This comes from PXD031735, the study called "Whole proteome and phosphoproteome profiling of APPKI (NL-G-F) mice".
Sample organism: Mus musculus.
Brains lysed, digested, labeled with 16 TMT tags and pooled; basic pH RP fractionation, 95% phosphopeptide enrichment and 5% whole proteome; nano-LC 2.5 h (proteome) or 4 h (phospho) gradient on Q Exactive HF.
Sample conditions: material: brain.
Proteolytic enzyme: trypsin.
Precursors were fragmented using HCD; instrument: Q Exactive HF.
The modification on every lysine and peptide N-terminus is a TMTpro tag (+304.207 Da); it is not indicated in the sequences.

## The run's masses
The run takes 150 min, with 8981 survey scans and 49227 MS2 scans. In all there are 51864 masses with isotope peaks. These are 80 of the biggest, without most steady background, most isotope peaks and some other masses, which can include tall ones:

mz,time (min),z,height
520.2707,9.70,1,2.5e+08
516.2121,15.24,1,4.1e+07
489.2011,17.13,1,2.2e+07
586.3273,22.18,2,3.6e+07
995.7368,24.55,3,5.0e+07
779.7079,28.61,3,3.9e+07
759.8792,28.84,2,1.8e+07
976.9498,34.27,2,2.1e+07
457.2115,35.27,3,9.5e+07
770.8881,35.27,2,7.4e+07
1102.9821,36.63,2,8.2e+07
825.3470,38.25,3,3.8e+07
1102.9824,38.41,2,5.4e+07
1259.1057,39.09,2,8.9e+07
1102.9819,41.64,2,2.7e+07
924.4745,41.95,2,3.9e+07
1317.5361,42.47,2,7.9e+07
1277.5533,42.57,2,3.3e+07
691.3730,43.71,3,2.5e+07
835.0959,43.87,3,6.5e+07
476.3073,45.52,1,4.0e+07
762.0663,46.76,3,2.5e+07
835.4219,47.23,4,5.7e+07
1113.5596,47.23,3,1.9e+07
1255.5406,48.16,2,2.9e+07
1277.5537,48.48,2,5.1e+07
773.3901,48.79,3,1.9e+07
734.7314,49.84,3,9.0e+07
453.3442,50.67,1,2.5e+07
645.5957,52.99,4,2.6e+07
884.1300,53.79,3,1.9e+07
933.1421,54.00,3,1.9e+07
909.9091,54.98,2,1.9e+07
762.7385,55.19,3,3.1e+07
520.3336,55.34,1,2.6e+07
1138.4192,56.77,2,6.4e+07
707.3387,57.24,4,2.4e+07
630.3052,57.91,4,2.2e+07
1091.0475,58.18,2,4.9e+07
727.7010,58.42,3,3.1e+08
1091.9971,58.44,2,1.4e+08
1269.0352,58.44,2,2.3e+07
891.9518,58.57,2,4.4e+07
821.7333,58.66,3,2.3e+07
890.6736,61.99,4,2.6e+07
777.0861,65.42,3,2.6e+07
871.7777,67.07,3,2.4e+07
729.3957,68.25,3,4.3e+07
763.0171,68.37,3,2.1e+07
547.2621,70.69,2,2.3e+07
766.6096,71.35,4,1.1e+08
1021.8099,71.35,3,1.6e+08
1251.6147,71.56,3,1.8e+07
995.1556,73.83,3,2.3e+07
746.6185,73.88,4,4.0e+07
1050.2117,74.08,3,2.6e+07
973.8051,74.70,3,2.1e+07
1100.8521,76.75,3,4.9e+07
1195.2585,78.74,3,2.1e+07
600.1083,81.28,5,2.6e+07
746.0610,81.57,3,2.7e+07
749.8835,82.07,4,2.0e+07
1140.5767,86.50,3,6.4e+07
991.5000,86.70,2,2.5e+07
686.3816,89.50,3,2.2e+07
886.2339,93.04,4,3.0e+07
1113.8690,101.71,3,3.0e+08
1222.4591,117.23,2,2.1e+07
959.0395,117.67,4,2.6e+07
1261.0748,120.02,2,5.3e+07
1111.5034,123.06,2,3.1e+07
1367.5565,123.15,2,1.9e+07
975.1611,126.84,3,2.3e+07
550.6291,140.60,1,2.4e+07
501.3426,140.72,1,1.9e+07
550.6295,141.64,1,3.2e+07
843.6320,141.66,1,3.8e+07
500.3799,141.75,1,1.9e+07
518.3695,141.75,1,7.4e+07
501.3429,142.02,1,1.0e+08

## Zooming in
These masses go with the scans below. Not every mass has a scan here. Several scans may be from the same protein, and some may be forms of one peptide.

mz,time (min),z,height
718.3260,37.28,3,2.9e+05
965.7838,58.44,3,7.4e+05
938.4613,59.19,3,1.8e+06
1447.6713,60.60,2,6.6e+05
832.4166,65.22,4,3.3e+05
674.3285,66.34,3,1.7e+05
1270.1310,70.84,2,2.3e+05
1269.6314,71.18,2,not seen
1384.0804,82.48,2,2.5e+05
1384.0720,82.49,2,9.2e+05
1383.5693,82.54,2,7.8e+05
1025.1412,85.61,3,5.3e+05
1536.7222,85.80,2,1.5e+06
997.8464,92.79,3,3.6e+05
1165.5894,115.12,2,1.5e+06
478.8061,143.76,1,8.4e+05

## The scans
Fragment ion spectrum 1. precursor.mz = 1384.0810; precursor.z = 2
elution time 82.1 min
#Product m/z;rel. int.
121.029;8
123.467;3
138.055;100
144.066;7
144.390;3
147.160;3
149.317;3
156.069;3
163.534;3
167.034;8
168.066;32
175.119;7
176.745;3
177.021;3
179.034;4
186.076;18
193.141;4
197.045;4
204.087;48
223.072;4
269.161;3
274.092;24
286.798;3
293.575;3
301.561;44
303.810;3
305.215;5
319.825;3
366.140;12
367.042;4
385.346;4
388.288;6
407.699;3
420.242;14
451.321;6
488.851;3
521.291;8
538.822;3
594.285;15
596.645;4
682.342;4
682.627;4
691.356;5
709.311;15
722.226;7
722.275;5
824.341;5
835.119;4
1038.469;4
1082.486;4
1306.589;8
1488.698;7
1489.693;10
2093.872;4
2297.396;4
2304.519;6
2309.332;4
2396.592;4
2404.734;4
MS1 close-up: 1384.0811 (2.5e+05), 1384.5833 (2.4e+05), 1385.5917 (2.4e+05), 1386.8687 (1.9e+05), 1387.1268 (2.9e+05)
Putative peptide: DTTS(ph)FEDIS(ph)PQGISDDSSTGSR with an M+1 precursor (55%); else DTT(ph)SFEDIS(ph)PQGISDDSSTGSR with an M+1 precursor (35%)
Protein: Girdin (Ccdc88a, Q5SNZ0)
Fragment matches under the best match: 175.119 y1, 594.285 y6, 709.311 y7, 824.341 y8, 1306.589 y13, 420.242 b1, 521.291 b2, 1488.698 y15-98, 691.356 b4-98, 305.215 cleaved tag, 1489.693 y15-98 iso1

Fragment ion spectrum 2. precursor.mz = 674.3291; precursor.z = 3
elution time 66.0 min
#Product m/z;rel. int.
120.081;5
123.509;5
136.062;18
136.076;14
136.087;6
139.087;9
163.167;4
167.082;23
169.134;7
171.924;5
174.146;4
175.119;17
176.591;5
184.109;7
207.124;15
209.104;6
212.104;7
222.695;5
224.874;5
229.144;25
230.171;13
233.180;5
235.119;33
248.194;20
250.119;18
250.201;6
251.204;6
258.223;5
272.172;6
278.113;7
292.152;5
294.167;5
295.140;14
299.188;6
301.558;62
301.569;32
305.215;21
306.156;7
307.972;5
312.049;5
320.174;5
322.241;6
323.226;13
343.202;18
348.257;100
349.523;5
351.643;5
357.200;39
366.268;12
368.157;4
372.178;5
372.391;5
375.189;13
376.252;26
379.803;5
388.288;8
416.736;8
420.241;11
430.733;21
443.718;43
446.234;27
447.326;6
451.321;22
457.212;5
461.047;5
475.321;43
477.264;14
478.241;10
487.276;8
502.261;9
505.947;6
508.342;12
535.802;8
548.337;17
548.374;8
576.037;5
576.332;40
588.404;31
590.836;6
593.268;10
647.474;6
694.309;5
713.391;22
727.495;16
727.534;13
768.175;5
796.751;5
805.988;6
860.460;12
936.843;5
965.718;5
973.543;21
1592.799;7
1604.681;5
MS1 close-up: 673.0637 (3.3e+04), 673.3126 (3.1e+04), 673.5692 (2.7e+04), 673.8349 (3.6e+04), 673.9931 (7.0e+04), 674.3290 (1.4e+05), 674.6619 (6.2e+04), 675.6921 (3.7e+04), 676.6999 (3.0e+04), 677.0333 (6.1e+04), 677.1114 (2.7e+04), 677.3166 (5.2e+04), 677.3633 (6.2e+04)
Putative peptide: DGVHFLPHASSSAQS(ph)P (70%); else DGVHFLPHASSS(ph)AQSP (10%); else DGVHFLPHASS(ph)SAQSP (5%)
Protein: Girdin (Ccdc88a, Q5SNZ0)
Fragment matches under the best match: 420.241 b1, 477.264 b2, 576.332 b3, 713.391 b4, 357.200 b4^2, 860.460 b5, 430.733 b5^2, 973.543 b6, 487.276 b6^2, 535.802 b7^2, 548.337 a3, 120.081 F immonium, 305.215 cleaved tag

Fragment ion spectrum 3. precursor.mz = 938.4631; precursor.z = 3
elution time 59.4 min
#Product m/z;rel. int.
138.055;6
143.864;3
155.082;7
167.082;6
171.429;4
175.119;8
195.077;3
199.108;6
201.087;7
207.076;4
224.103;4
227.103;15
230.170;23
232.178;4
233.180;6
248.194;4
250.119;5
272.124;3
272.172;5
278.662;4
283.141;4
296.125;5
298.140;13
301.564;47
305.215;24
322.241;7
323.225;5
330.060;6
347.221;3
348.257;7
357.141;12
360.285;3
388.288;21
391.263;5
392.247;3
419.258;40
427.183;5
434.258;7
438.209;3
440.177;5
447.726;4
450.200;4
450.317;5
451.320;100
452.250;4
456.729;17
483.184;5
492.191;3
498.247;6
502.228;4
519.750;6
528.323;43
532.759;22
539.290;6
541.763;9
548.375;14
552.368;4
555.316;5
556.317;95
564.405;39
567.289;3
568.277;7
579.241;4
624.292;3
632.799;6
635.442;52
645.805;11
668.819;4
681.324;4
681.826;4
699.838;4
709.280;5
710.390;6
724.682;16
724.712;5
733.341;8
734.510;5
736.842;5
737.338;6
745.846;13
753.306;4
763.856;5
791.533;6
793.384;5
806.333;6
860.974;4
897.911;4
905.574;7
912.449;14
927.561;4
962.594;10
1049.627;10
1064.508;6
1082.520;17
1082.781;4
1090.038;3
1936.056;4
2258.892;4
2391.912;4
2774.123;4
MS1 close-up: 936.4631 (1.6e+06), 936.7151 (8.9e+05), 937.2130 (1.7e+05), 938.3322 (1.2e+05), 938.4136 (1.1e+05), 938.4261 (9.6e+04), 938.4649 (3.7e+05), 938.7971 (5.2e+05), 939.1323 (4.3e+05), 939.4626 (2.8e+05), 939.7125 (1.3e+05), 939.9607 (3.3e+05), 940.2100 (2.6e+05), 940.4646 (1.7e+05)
Putative peptide: NHPGSDT(ph)SPEAEASSGGGGVALK (75%); else NHPGSDTS(ph)PEAEASSGGGGVALK (20%)
Protein: Large neutral amino acids transporter small subunit 2 (Slc7a8, Q9QXW9)
Fragment matches under the best match: 451.320 y1, 564.405 y2, 635.442 y3, 734.510 y4, 791.533 y5, 905.574 y7, 962.594 y8, 1049.627 y9, 419.258 b1, 556.317 b2, 278.662 b2^2, 710.390 b4, 912.449 b6, 456.729 b6^2, 539.290 b2-17, 447.726 b6-18^2, 498.247 b7-98^2, 1082.520 b8-98, 541.763 b8-98^2, 391.263 a1, 528.323 a2, 155.082 PG internal, 199.108 PE-28 internal, 201.087 EA internal, 227.103 PE internal, 272.124 AEA internal, 298.140 PEA internal, 357.141 PGSD internal, 427.183 PEAE internal, 305.215 cleaved tag

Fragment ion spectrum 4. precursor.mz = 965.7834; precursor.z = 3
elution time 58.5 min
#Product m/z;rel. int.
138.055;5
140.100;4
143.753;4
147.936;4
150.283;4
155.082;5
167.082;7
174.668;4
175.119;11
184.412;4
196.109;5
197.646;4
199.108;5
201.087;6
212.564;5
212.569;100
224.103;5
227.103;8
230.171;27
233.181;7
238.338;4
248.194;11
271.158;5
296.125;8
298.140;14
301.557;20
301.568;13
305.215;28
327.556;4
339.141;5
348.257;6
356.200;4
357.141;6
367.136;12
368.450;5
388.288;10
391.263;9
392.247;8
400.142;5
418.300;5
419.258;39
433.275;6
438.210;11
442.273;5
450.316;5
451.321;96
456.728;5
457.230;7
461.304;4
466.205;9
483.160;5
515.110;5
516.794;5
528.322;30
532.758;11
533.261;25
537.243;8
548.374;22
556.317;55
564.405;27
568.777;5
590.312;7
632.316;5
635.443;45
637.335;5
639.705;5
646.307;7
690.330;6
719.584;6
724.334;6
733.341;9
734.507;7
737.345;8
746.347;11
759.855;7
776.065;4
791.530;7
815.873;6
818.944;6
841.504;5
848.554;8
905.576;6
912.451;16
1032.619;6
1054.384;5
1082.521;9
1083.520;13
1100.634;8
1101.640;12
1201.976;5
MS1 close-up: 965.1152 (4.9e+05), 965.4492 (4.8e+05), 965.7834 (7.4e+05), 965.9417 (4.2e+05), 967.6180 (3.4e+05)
Putative peptide: NHPGSDTS(ph)PEAEAS(ph)SGGGGVALK with an M+2 precursor (40%); else NHPGSDTS(ph)PEAEASS(ph)GGGGVALK with an M+2 precursor (35%); else NHPGSDT(ph)SPEAEAS(ph)SGGGGVALK with an M+2 precursor (10%); else NHPGSDT(ph)SPEAEASS(ph)GGGGVALK with an M+2 precursor (5%)
Protein: Large neutral amino acids transporter small subunit 2 (Slc7a8, Q9QXW9)
Fragment matches under the best match: 451.321 y1, 564.405 y2, 635.443 y3, 734.507 y4, 791.530 y5, 848.554 y6, 905.576 y7, 419.258 b1, 556.317 b2, 912.451 b6, 456.728 b6^2, 1082.521 b8-98, 690.330 b11-98^2, 391.263 a1, 528.322 a2, 298.140 PEA internal, 357.141 PGSD internal, 305.215 cleaved tag, 457.230 b6^2 iso1, 1083.520 b8-98 iso1

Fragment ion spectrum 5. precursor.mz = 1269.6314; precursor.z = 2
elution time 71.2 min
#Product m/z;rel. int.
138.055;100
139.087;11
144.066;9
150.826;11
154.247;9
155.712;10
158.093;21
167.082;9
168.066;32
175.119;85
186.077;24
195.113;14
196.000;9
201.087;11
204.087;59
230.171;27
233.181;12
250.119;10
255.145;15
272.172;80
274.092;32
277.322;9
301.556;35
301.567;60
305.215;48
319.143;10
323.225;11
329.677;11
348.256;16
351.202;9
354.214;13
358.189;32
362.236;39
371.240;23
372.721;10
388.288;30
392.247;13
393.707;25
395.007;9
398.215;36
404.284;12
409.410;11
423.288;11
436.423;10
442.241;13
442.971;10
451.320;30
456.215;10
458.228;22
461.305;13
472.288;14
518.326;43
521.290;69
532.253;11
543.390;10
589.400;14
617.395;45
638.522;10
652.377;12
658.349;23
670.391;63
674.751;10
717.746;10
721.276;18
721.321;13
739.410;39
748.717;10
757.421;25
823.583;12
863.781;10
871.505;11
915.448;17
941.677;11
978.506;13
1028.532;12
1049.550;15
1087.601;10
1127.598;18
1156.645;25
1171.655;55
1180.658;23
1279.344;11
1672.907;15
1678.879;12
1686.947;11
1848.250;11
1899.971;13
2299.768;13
Putative peptide: GVGVPS(ph)SPVRAPPDS(ph)PTTPVR with an M+1 precursor (50%); else GVGVPSS(ph)PVRAPPDS(ph)PTTPVR with an M+1 precursor (35%)
Protein: Tau-tubulin kinase 1 (Ttbk1, Q6PCN3)
Fragment matches under the best match: 175.119 y1, 371.240 y3, 472.288 y4, 670.391 y6, 362.236 b1, 461.305 b2, 518.326 b3, 617.395 b4, 158.093 y1-17, 354.214 y3-17, 652.377 y6-18, 739.410 y7-98, 589.400 a4, 305.215 cleaved tag

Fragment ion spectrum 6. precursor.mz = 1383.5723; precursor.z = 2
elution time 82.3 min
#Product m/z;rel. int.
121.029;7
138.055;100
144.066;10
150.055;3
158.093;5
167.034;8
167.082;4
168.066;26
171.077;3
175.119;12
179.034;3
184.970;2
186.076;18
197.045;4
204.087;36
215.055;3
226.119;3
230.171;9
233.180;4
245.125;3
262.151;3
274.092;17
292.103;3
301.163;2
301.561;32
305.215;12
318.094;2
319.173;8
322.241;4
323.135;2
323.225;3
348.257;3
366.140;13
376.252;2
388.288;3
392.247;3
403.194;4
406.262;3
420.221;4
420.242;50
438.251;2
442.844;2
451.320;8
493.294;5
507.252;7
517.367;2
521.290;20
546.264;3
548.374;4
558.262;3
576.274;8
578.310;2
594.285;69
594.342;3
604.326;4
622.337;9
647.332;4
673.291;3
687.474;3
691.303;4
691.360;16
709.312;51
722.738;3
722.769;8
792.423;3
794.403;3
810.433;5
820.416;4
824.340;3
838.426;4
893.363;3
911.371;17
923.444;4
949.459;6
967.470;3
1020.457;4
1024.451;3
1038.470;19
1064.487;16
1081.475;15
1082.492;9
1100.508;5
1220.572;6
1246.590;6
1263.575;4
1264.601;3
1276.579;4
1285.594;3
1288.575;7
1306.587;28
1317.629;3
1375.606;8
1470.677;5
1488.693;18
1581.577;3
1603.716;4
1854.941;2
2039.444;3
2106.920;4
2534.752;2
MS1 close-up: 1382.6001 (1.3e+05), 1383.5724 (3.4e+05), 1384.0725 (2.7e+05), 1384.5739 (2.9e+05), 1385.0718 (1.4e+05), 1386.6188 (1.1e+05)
Putative peptide: DTTS(ph)FEDIS(ph)PQGISDDSSTGSR (98%)
Protein: Girdin (Ccdc88a, Q5SNZ0)
Fragment matches: 175.119 y1, 262.151 y2, 319.173 y3, 420.221 y4, 507.252 y5, 594.285 y6, 709.312 y7, 824.340 y8, 911.371 y9, 1024.451 y10, 1081.475 y11, 1306.587 y13, 420.242 b1, 521.290 b2, 622.337 b3, 158.093 y1-17, 245.125 y2-17, 301.163 y3-18, 403.194 y4-17, 576.274 y6-18, 691.303 y7-18, 893.363 y9-18, 1288.575 y13-18, 1375.606 y14-98, 1488.693 y15-98, 1603.716 y16-98, 604.326 b3-18, 691.360 b4-98, 838.426 b5-98, 967.470 b6-98, 1082.492 b7-98, 392.247 a1, 493.294 a2, 594.342 a3, 226.119 PQ internal, 318.094 SDD internal, 305.215 cleaved tag

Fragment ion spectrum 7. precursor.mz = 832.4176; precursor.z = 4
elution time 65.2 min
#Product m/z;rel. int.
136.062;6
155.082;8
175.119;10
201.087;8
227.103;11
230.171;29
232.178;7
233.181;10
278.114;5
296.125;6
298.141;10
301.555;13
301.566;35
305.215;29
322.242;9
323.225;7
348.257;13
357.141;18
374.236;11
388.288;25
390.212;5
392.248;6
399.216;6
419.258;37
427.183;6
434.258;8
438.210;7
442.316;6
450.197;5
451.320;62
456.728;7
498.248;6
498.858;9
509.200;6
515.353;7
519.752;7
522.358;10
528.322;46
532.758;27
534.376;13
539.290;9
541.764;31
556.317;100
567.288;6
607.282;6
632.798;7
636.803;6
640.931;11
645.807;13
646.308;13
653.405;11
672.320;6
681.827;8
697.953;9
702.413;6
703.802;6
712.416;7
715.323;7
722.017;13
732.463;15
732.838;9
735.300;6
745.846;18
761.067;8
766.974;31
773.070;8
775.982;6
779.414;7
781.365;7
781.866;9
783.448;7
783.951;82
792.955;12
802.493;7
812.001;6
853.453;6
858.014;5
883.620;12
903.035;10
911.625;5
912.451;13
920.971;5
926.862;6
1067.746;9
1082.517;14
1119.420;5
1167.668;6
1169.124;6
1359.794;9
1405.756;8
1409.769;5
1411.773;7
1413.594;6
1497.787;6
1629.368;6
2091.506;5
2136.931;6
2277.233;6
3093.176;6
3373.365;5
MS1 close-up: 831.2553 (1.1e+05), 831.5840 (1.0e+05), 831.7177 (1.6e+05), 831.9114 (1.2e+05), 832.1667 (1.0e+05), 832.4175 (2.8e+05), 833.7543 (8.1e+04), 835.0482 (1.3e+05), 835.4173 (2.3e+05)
Putative peptide: NHPGSDT(ph)SPEAEASS(ph)GGGGVALKK with an M+1 precursor (60%); else NHPGSDTS(ph)PEAEASS(ph)GGGGVALKK with an M+1 precursor (30%)
Protein: Large neutral amino acids transporter small subunit 2 (Slc7a8, Q9QXW9)
Fragment matches under the best match: 451.320 y1, 883.620 y2, 442.316 y2^2, 498.858 y3^2, 1067.746 y4, 534.376 y4^2, 640.931 y7^2, 697.953 y9^2, 419.258 b1, 556.317 b2, 399.216 b5^2, 912.451 b6, 456.728 b6^2, 703.802 b10^2, 732.463 y10-98^2, 775.982 y11-98^2, 539.290 b2-17, 779.414 b5-18, 390.212 b5-18^2, 498.248 b7-98^2, 1082.517 b8-98, 541.764 b8-98^2, 528.322 a2, 298.141 PEA internal, 357.141 PGSD internal, 427.183 PEAE internal, 305.215 cleaved tag

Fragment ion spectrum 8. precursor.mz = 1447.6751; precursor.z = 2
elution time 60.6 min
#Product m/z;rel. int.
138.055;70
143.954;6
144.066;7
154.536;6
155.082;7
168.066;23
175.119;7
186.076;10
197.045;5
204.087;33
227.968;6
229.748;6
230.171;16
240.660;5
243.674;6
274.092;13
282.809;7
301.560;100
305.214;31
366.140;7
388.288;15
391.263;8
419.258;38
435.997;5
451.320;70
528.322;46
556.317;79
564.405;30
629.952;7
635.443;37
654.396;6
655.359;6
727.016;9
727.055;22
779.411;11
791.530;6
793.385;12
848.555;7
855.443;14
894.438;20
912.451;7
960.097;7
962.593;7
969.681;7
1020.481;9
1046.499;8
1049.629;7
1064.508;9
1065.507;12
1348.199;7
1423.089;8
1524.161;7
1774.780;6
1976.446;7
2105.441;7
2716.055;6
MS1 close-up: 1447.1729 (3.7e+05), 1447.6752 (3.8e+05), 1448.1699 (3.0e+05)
Putative peptide: NHPGSDTS(ph)PEAEAS(ph)SGGGGVALK with an M+1 precursor (40%); else NHPGSDT(ph)SPEAEAS(ph)SGGGGVALK with an M+1 precursor (25%); else NHPGSDT(ph)S(ph)PEAEASSGGGGVALK with an M+1 precursor (15%)
Protein: Large neutral amino acids transporter small subunit 2 (Slc7a8, Q9QXW9), if the peptide is right
Fragment matches under the best match: 451.320 y1, 564.405 y2, 635.443 y3, 791.530 y5, 848.555 y6, 962.593 y8, 1049.629 y9, 419.258 b1, 556.317 b2, 912.451 b6, 779.411 b5-18, 894.438 b6-18, 391.263 a1, 528.322 a2, 305.214 cleaved tag

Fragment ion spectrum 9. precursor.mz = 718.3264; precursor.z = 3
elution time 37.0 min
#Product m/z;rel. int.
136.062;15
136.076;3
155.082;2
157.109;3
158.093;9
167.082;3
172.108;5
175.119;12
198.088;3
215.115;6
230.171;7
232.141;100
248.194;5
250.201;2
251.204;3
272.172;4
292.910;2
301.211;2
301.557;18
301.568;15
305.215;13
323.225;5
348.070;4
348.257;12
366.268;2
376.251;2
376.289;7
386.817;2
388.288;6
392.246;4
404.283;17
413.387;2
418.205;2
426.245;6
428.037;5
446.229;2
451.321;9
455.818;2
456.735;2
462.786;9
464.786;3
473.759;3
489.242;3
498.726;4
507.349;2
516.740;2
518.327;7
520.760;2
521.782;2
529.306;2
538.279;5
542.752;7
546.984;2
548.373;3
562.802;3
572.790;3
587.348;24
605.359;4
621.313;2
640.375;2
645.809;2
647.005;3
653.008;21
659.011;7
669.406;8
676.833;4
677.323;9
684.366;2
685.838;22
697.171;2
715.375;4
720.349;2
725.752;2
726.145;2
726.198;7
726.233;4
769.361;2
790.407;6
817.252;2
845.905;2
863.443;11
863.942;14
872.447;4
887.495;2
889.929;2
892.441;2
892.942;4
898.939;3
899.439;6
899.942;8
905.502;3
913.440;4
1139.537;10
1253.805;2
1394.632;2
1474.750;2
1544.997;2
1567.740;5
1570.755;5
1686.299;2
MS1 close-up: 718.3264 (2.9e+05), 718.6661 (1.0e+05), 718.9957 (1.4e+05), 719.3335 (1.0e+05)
Putative peptide: VNS(ph)PES(ph)ERLSTAADGR (99%)
Protein: Tau-tubulin kinase 1 (Ttbk1, Q6PCN3)
Fragment matches: 175.119 y1, 232.141 y2, 418.205 y4, 489.242 y5, 677.323 y7, 790.407 y8, 473.759 y9^2, 538.279 y10^2, 404.283 b1, 518.327 b2, 157.109 y1-18, 158.093 y1-17, 215.115 y2-17, 572.790 y11-98^2, 685.838 y13-98^2, 587.348 b3-98, 376.289 a1, 305.215 cleaved tag

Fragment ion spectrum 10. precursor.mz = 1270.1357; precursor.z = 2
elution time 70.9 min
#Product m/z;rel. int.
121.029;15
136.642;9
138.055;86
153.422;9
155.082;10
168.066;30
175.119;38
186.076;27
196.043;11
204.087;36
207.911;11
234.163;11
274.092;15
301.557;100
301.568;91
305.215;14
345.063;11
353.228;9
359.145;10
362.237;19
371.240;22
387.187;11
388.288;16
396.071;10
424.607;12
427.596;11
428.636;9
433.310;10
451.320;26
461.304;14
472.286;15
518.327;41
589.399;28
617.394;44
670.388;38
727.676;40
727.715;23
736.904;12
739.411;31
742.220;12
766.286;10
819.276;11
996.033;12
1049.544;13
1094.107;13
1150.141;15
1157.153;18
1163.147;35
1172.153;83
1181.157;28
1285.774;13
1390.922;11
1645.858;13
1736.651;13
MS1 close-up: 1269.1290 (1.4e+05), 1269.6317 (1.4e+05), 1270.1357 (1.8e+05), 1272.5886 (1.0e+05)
Putative peptide: GVGVPSS(ph)PVRAPPDS(ph)PTTPVR with an M+2 precursor (50%); else GVGVPS(ph)SPVRAPPDS(ph)PTTPVR with an M+2 precursor (40%)
Protein: Tau-tubulin kinase 1 (Ttbk1, Q6PCN3)
Fragment matches under the best match: 175.119 y1, 371.240 y3, 472.286 y4, 670.388 y6, 362.237 b1, 461.304 b2, 518.327 b3, 617.394 b4, 353.228 y3-18, 739.411 y7-98, 433.310 a2, 589.399 a4, 305.215 cleaved tag

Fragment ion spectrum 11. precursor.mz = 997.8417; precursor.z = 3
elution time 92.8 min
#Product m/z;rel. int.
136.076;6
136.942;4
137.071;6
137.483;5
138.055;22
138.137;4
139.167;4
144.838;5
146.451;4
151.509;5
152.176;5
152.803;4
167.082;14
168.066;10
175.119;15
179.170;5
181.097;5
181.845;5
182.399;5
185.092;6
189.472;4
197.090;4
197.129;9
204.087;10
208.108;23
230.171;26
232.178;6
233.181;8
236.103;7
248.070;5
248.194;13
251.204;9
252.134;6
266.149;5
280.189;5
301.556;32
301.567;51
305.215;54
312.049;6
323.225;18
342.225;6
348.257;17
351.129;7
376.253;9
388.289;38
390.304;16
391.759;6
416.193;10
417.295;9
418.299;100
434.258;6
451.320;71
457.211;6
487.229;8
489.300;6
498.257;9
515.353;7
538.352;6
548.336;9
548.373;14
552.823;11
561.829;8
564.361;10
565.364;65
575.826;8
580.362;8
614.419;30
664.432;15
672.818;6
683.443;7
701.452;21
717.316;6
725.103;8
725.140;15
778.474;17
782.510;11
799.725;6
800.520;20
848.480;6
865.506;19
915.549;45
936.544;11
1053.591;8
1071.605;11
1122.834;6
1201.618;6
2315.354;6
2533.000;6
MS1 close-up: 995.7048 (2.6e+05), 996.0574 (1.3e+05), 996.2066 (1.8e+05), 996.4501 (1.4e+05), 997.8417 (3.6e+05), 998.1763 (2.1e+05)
Putative peptide: LPVSVDSS(ph)PPTAGSSSTTASNVNK (70%); else LPVSVDS(ph)SPPTAGSSSTTASNVNK (15%)
Protein: Girdin (Ccdc88a, Q5SNZ0), if the peptide is right
Fragment matches under the best match: 451.320 y1, 565.364 y2, 664.432 y3, 778.474 y4, 865.506 y5, 936.544 y6, 418.299 b1, 515.353 b2, 614.419 b3, 701.452 b4, 800.520 b5, 915.549 b6, 548.336 y2-17, 848.480 y5-17, 683.443 b4-18, 782.510 b5-18, 1071.605 b8-98, 390.304 a1, 197.129 PV internal, 498.257 PVSVD internal, 305.215 cleaved tag

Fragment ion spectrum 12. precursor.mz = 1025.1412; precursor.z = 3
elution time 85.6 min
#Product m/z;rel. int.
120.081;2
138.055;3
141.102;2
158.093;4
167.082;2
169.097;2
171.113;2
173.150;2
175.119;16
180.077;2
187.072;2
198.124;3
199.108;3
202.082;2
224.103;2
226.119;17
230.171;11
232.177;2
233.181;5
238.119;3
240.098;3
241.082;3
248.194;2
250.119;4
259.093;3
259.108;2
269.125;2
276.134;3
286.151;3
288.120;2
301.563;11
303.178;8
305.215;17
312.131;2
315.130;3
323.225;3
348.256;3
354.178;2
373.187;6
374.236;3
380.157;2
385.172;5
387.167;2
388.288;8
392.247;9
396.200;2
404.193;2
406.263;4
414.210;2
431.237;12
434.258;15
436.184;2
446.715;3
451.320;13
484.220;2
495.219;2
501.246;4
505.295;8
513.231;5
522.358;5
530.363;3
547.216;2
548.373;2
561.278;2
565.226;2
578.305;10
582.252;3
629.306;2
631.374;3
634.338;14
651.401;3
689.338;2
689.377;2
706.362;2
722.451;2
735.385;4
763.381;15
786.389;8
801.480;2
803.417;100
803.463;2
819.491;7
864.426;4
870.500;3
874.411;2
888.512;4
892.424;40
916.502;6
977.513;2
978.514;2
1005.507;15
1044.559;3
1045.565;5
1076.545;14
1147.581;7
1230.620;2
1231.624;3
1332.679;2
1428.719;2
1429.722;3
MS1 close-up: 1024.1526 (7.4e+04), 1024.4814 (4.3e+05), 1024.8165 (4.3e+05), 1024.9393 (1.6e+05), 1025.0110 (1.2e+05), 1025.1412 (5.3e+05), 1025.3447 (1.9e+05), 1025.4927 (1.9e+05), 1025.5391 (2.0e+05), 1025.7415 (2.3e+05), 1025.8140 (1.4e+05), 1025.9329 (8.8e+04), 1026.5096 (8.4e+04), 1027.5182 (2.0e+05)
Putative peptide: EAEEELAASGGQS(ph)PTGEQIPQFQQR with an M+2 precursor (55%); else EAEEELAAS(ph)GGQ(deam)SPTGEQIPQFQQR with an M+1 precursor (25%); else EAEEELAAS(ph)GGQSPTGEQIPQFQQR with an M+2 precursor (10%)
Protein: Microtubule-actin cross-linking factor 1, isoforms 1/2/3/4 (Macf1, Q9QXZ0)
Fragment matches under the best match: 175.119 y1, 303.178 y2, 431.237 y3, 578.305 y4, 706.362 y5, 803.417 y6, 916.502 y7, 1044.559 y8, 1230.620 y10, 1428.719 y12, 434.258 b1, 505.295 b2, 634.338 b3, 763.381 b4, 892.424 b5, 1005.507 b6, 1076.545 b7, 1147.581 b8, 158.093 y1-17, 286.151 y2-17, 414.210 y3-17, 561.278 y4-17, 689.338 y5-17, 786.389 y6-17, 874.411 b5-18, 406.263 a1, 735.385 a4, 864.426 a5, 977.513 a6, 171.113 PT-28 internal, 187.072 GE internal, 198.124 PQ-28 internal, 199.108 PT internal, 202.082 SGG internal, 226.119 PQ internal, 241.082 EE-18 internal, 259.093 EE internal, 276.134 QF internal, 288.120 TGE internal, 315.130 GEQ internal, 373.187 PQF internal, 385.172 PTGE internal, 404.193 QFQ internal, 501.246 PQFQ internal, 513.231 PTGEQ internal, 629.306 PQFQQ internal, 120.081 F immonium, 305.215 cleaved tag, 978.514 a6 iso1, 1045.565 y8 iso1, 1231.624 y10 iso1, 1429.722 y12 iso1

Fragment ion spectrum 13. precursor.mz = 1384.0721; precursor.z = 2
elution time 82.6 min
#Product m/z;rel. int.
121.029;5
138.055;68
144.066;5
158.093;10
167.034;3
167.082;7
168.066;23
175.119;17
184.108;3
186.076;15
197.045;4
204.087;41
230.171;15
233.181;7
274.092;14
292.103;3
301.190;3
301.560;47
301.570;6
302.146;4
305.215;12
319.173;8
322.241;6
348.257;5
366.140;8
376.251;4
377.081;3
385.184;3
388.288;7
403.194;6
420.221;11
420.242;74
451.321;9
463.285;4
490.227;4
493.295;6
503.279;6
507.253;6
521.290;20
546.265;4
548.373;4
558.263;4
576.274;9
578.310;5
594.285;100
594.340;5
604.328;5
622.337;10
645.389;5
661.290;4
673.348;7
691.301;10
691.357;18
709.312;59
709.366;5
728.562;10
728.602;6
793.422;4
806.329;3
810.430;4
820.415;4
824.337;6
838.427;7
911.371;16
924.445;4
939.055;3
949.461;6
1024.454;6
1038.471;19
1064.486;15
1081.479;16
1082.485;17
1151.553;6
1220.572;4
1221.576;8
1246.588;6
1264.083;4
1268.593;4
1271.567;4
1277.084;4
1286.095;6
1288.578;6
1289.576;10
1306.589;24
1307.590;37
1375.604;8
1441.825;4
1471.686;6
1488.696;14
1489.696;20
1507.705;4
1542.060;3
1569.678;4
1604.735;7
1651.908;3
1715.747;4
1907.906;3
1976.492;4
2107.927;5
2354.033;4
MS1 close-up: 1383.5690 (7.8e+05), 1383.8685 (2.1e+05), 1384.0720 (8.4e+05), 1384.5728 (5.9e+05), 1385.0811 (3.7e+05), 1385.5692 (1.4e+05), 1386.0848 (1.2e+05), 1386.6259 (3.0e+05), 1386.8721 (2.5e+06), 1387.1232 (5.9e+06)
Putative peptide: DTTS(ph)FEDIS(ph)PQGISDDSSTGSR with an M+1 precursor (98%)
Protein: Girdin (Ccdc88a, Q5SNZ0)
Fragment matches: 175.119 y1, 319.173 y3, 420.221 y4, 507.253 y5, 594.285 y6, 709.312 y7, 824.337 y8, 911.371 y9, 1024.454 y10, 1081.479 y11, 1306.589 y13, 420.242 b1, 521.290 b2, 622.337 b3, 158.093 y1-17, 302.146 y3-17, 403.194 y4-17, 490.227 y5-17, 576.274 y6-18, 691.301 y7-18, 806.329 y8-18, 1288.578 y13-18, 1375.604 y14-98, 1488.696 y15-98, 503.279 b2-18, 604.328 b3-18, 691.357 b4-98, 838.427 b5-98, 493.295 a2, 594.340 a3, 305.215 cleaved tag, 1082.485 y11 iso1, 1289.576 y13-18 iso1, 1307.590 y13 iso1, 1489.696 y15-98 iso1

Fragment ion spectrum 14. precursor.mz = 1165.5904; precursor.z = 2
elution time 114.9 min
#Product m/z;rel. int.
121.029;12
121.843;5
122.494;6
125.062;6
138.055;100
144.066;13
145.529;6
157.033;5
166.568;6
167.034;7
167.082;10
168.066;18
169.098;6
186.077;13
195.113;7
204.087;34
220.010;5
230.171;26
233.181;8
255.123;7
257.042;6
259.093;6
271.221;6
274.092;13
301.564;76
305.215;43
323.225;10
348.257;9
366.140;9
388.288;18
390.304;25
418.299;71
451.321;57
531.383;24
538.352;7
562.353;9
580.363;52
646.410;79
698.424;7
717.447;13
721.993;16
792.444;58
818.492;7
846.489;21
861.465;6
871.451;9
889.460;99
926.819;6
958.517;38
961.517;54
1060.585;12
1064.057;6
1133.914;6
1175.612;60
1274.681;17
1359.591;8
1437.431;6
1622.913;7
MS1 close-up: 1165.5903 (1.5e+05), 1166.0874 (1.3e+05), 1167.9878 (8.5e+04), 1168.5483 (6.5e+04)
Putative peptide: LLDAEDVDVPS(ph)PDEK (99%)
Protein: Microtubule-actin cross-linking factor 1, isoforms 1/2/3/4 (Macf1, Q9QXZ0)
Fragment matches: 451.321 y1, 580.363 y2, 792.444 y4, 418.299 b1, 531.383 b2, 646.410 b3, 717.447 b4, 846.489 b5, 961.517 b6, 1060.585 b7, 1175.612 b8, 1274.681 b9, 562.353 y2-18, 861.465 y5-98, 958.517 y6-98, 390.304 a1, 818.492 a5, 305.215 cleaved tag

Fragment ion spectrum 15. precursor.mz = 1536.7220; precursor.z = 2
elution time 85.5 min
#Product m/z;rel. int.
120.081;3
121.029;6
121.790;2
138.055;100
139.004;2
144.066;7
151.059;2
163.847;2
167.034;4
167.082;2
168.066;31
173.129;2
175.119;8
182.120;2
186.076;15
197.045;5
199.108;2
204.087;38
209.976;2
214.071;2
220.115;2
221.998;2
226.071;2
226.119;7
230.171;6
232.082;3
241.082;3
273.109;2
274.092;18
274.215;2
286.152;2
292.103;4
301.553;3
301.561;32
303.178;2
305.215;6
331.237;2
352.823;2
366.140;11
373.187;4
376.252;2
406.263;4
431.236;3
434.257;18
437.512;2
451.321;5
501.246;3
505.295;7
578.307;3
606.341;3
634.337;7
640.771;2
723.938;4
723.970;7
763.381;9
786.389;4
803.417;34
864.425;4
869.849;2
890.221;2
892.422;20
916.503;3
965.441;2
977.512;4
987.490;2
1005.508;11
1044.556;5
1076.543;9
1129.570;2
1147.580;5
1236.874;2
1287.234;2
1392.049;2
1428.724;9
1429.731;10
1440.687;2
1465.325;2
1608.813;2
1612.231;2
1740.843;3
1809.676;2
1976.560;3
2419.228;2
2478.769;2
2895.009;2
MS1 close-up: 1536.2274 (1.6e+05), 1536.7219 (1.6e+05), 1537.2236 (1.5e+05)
Putative peptide: EAEEELAASGGQS(ph)PTGEQIPQFQQR with an M+1 precursor (60%); else EAEEELAAS(ph)GGQSPTGEQIPQFQQR with an M+1 precursor (35%)
Protein: Microtubule-actin cross-linking factor 1, isoforms 1/2/3/4 (Macf1, Q9QXZ0)
Fragment matches under the best match: 175.119 y1, 303.178 y2, 431.236 y3, 578.307 y4, 803.417 y6, 916.503 y7, 1044.556 y8, 1428.724 y12, 434.257 b1, 505.295 b2, 634.337 b3, 763.381 b4, 892.422 b5, 1005.508 b6, 1076.543 b7, 1147.580 b8, 286.152 y2-17, 786.389 y6-17, 987.490 b6-18, 1129.570 b8-18, 406.263 a1, 606.341 a3, 864.425 a5, 977.512 a6, 373.187 PQF internal, 501.246 PQFQ internal, 120.081 F immonium, 305.215 cleaved tag, 1429.731 y12 iso1

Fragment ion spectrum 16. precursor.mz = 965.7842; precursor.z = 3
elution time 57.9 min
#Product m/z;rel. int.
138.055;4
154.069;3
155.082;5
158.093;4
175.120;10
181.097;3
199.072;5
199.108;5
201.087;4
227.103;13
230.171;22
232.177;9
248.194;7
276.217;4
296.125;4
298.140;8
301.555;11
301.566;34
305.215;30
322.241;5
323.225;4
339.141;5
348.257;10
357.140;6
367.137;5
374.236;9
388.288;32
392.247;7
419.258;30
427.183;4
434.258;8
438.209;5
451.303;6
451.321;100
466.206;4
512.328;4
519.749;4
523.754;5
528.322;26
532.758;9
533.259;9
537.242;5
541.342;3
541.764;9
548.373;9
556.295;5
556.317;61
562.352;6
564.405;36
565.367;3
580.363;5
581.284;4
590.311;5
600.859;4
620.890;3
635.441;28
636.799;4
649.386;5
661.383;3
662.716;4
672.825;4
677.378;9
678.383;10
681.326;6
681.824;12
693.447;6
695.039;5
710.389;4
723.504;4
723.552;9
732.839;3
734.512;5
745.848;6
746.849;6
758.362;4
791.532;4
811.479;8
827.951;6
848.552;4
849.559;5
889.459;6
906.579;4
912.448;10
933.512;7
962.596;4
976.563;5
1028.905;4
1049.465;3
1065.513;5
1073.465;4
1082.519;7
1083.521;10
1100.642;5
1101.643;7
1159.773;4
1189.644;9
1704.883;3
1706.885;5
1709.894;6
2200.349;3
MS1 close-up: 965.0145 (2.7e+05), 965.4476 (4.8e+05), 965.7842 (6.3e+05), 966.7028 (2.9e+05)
Putative peptide: NHPGSDTS(ph)PEAEASS(ph)GGGGVALK with an M+2 precursor (40%); else NHPGSDTS(ph)PEAEAS(ph)SGGGGVALK with an M+2 precursor (25%); else NHPGSDT(ph)SPEAEASS(ph)GGGGVALK with an M+2 precursor (15%); else NHPGSDT(ph)SPEAEAS(ph)SGGGGVALK with an M+2 precursor (10%)
Protein: Large neutral amino acids transporter small subunit 2 (Slc7a8, Q9QXW9)
Fragment matches under the best match: 451.321 y1, 564.405 y2, 635.441 y3, 734.512 y4, 791.532 y5, 848.552 y6, 962.596 y8, 419.258 b1, 556.317 b2, 710.389 b4, 912.448 b6, 556.295 y9-18^2, 1082.519 b8-98, 541.764 b8-98^2, 528.322 a2, 298.140 PEA internal, 357.140 PGSD internal, 427.183 PEAE internal, 305.215 cleaved tag, 849.559 y6 iso1, 1083.521 b8-98 iso1

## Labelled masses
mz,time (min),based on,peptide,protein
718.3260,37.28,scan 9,VNS(ph)PES(ph)ERLSTAADGR,Ttbk1
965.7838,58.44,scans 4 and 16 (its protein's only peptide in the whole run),NHPGSDTS(ph)PEAEASS(ph)GGGGVALK with an M+2 precursor (site uncertain),Slc7a8 (rests on one peptide)
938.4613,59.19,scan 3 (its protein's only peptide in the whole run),NHPGSDT(ph)SPEAEASSGGGGVALK (site uncertain),Slc7a8 (rests on one peptide)
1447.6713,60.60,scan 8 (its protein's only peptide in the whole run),NHPGSDTS(ph)PEAEAS(ph)SGGGGVALK with an M+1 precursor (only a guess),"Slc7a8, if the peptide is right (rests on one peptide)"
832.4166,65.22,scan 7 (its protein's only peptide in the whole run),NHPGSDT(ph)SPEAEASS(ph)GGGGVALKK with an M+1 precursor (site uncertain),Slc7a8 (rests on one peptide)
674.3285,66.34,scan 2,DGVHFLPHASSSAQS(ph)P (site uncertain),Ccdc88a
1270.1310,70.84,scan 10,GVGVPSS(ph)PVRAPPDS(ph)PTTPVR with an M+2 precursor (site uncertain),Ttbk1
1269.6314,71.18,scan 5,GVGVPS(ph)SPVRAPPDS(ph)PTTPVR with an M+1 precursor (site uncertain),Ttbk1
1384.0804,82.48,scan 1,DTTS(ph)FEDIS(ph)PQGISDDSSTGSR with an M+1 precursor (site uncertain),Ccdc88a
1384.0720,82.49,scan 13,DTTS(ph)FEDIS(ph)PQGISDDSSTGSR with an M+1 precursor,Ccdc88a
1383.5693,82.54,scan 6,DTTS(ph)FEDIS(ph)PQGISDDSSTGSR,Ccdc88a
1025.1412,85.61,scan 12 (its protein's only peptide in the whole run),EAEEELAASGGQS(ph)PTGEQIPQFQQR with an M+2 precursor (modification uncertain),Macf1 (rests on one peptide)
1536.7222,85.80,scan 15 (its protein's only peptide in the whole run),EAEEELAASGGQS(ph)PTGEQIPQFQQR with an M+1 precursor (site uncertain),Macf1 (rests on one peptide)
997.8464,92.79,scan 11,LPVSVDSS(ph)PPTAGSSSTTASNVNK (uncertain),"Ccdc88a, if the peptide is right"
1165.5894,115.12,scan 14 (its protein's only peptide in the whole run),LLDAEDVDVPS(ph)PDEK,Macf1 (rests on one peptide)
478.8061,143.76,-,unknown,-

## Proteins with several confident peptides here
- Scans 1, 2, 6 and 13: 2 peptides of Girdin (Ccdc88a, Q5SNZ0). These scans cover residues 219-234 and 1559-1580 of its 1873 residues. Scan 11 may belong here too.
- Scans 3, 4, 7 and 16: 2 peptides of Large neutral amino acids transporter small subunit 2 (Slc7a8, Q9QXW9). These scans cover residues 14-37 of its 531 residues. Scan 8 may belong here too.
- Scans 5, 9 and 10: 2 peptides of Tau-tubulin kinase 1 (Ttbk1, Q6PCN3). These scans cover residues 427-447 and 454-469 of its 1308 residues.
- Scans 12, 14 and 15: 2 peptides of Microtubule-actin cross-linking factor 1, isoforms 1/2/3/4 (Macf1, Q9QXZ0). These scans cover residues 270-284 and 5539-5563 of its 7354 residues.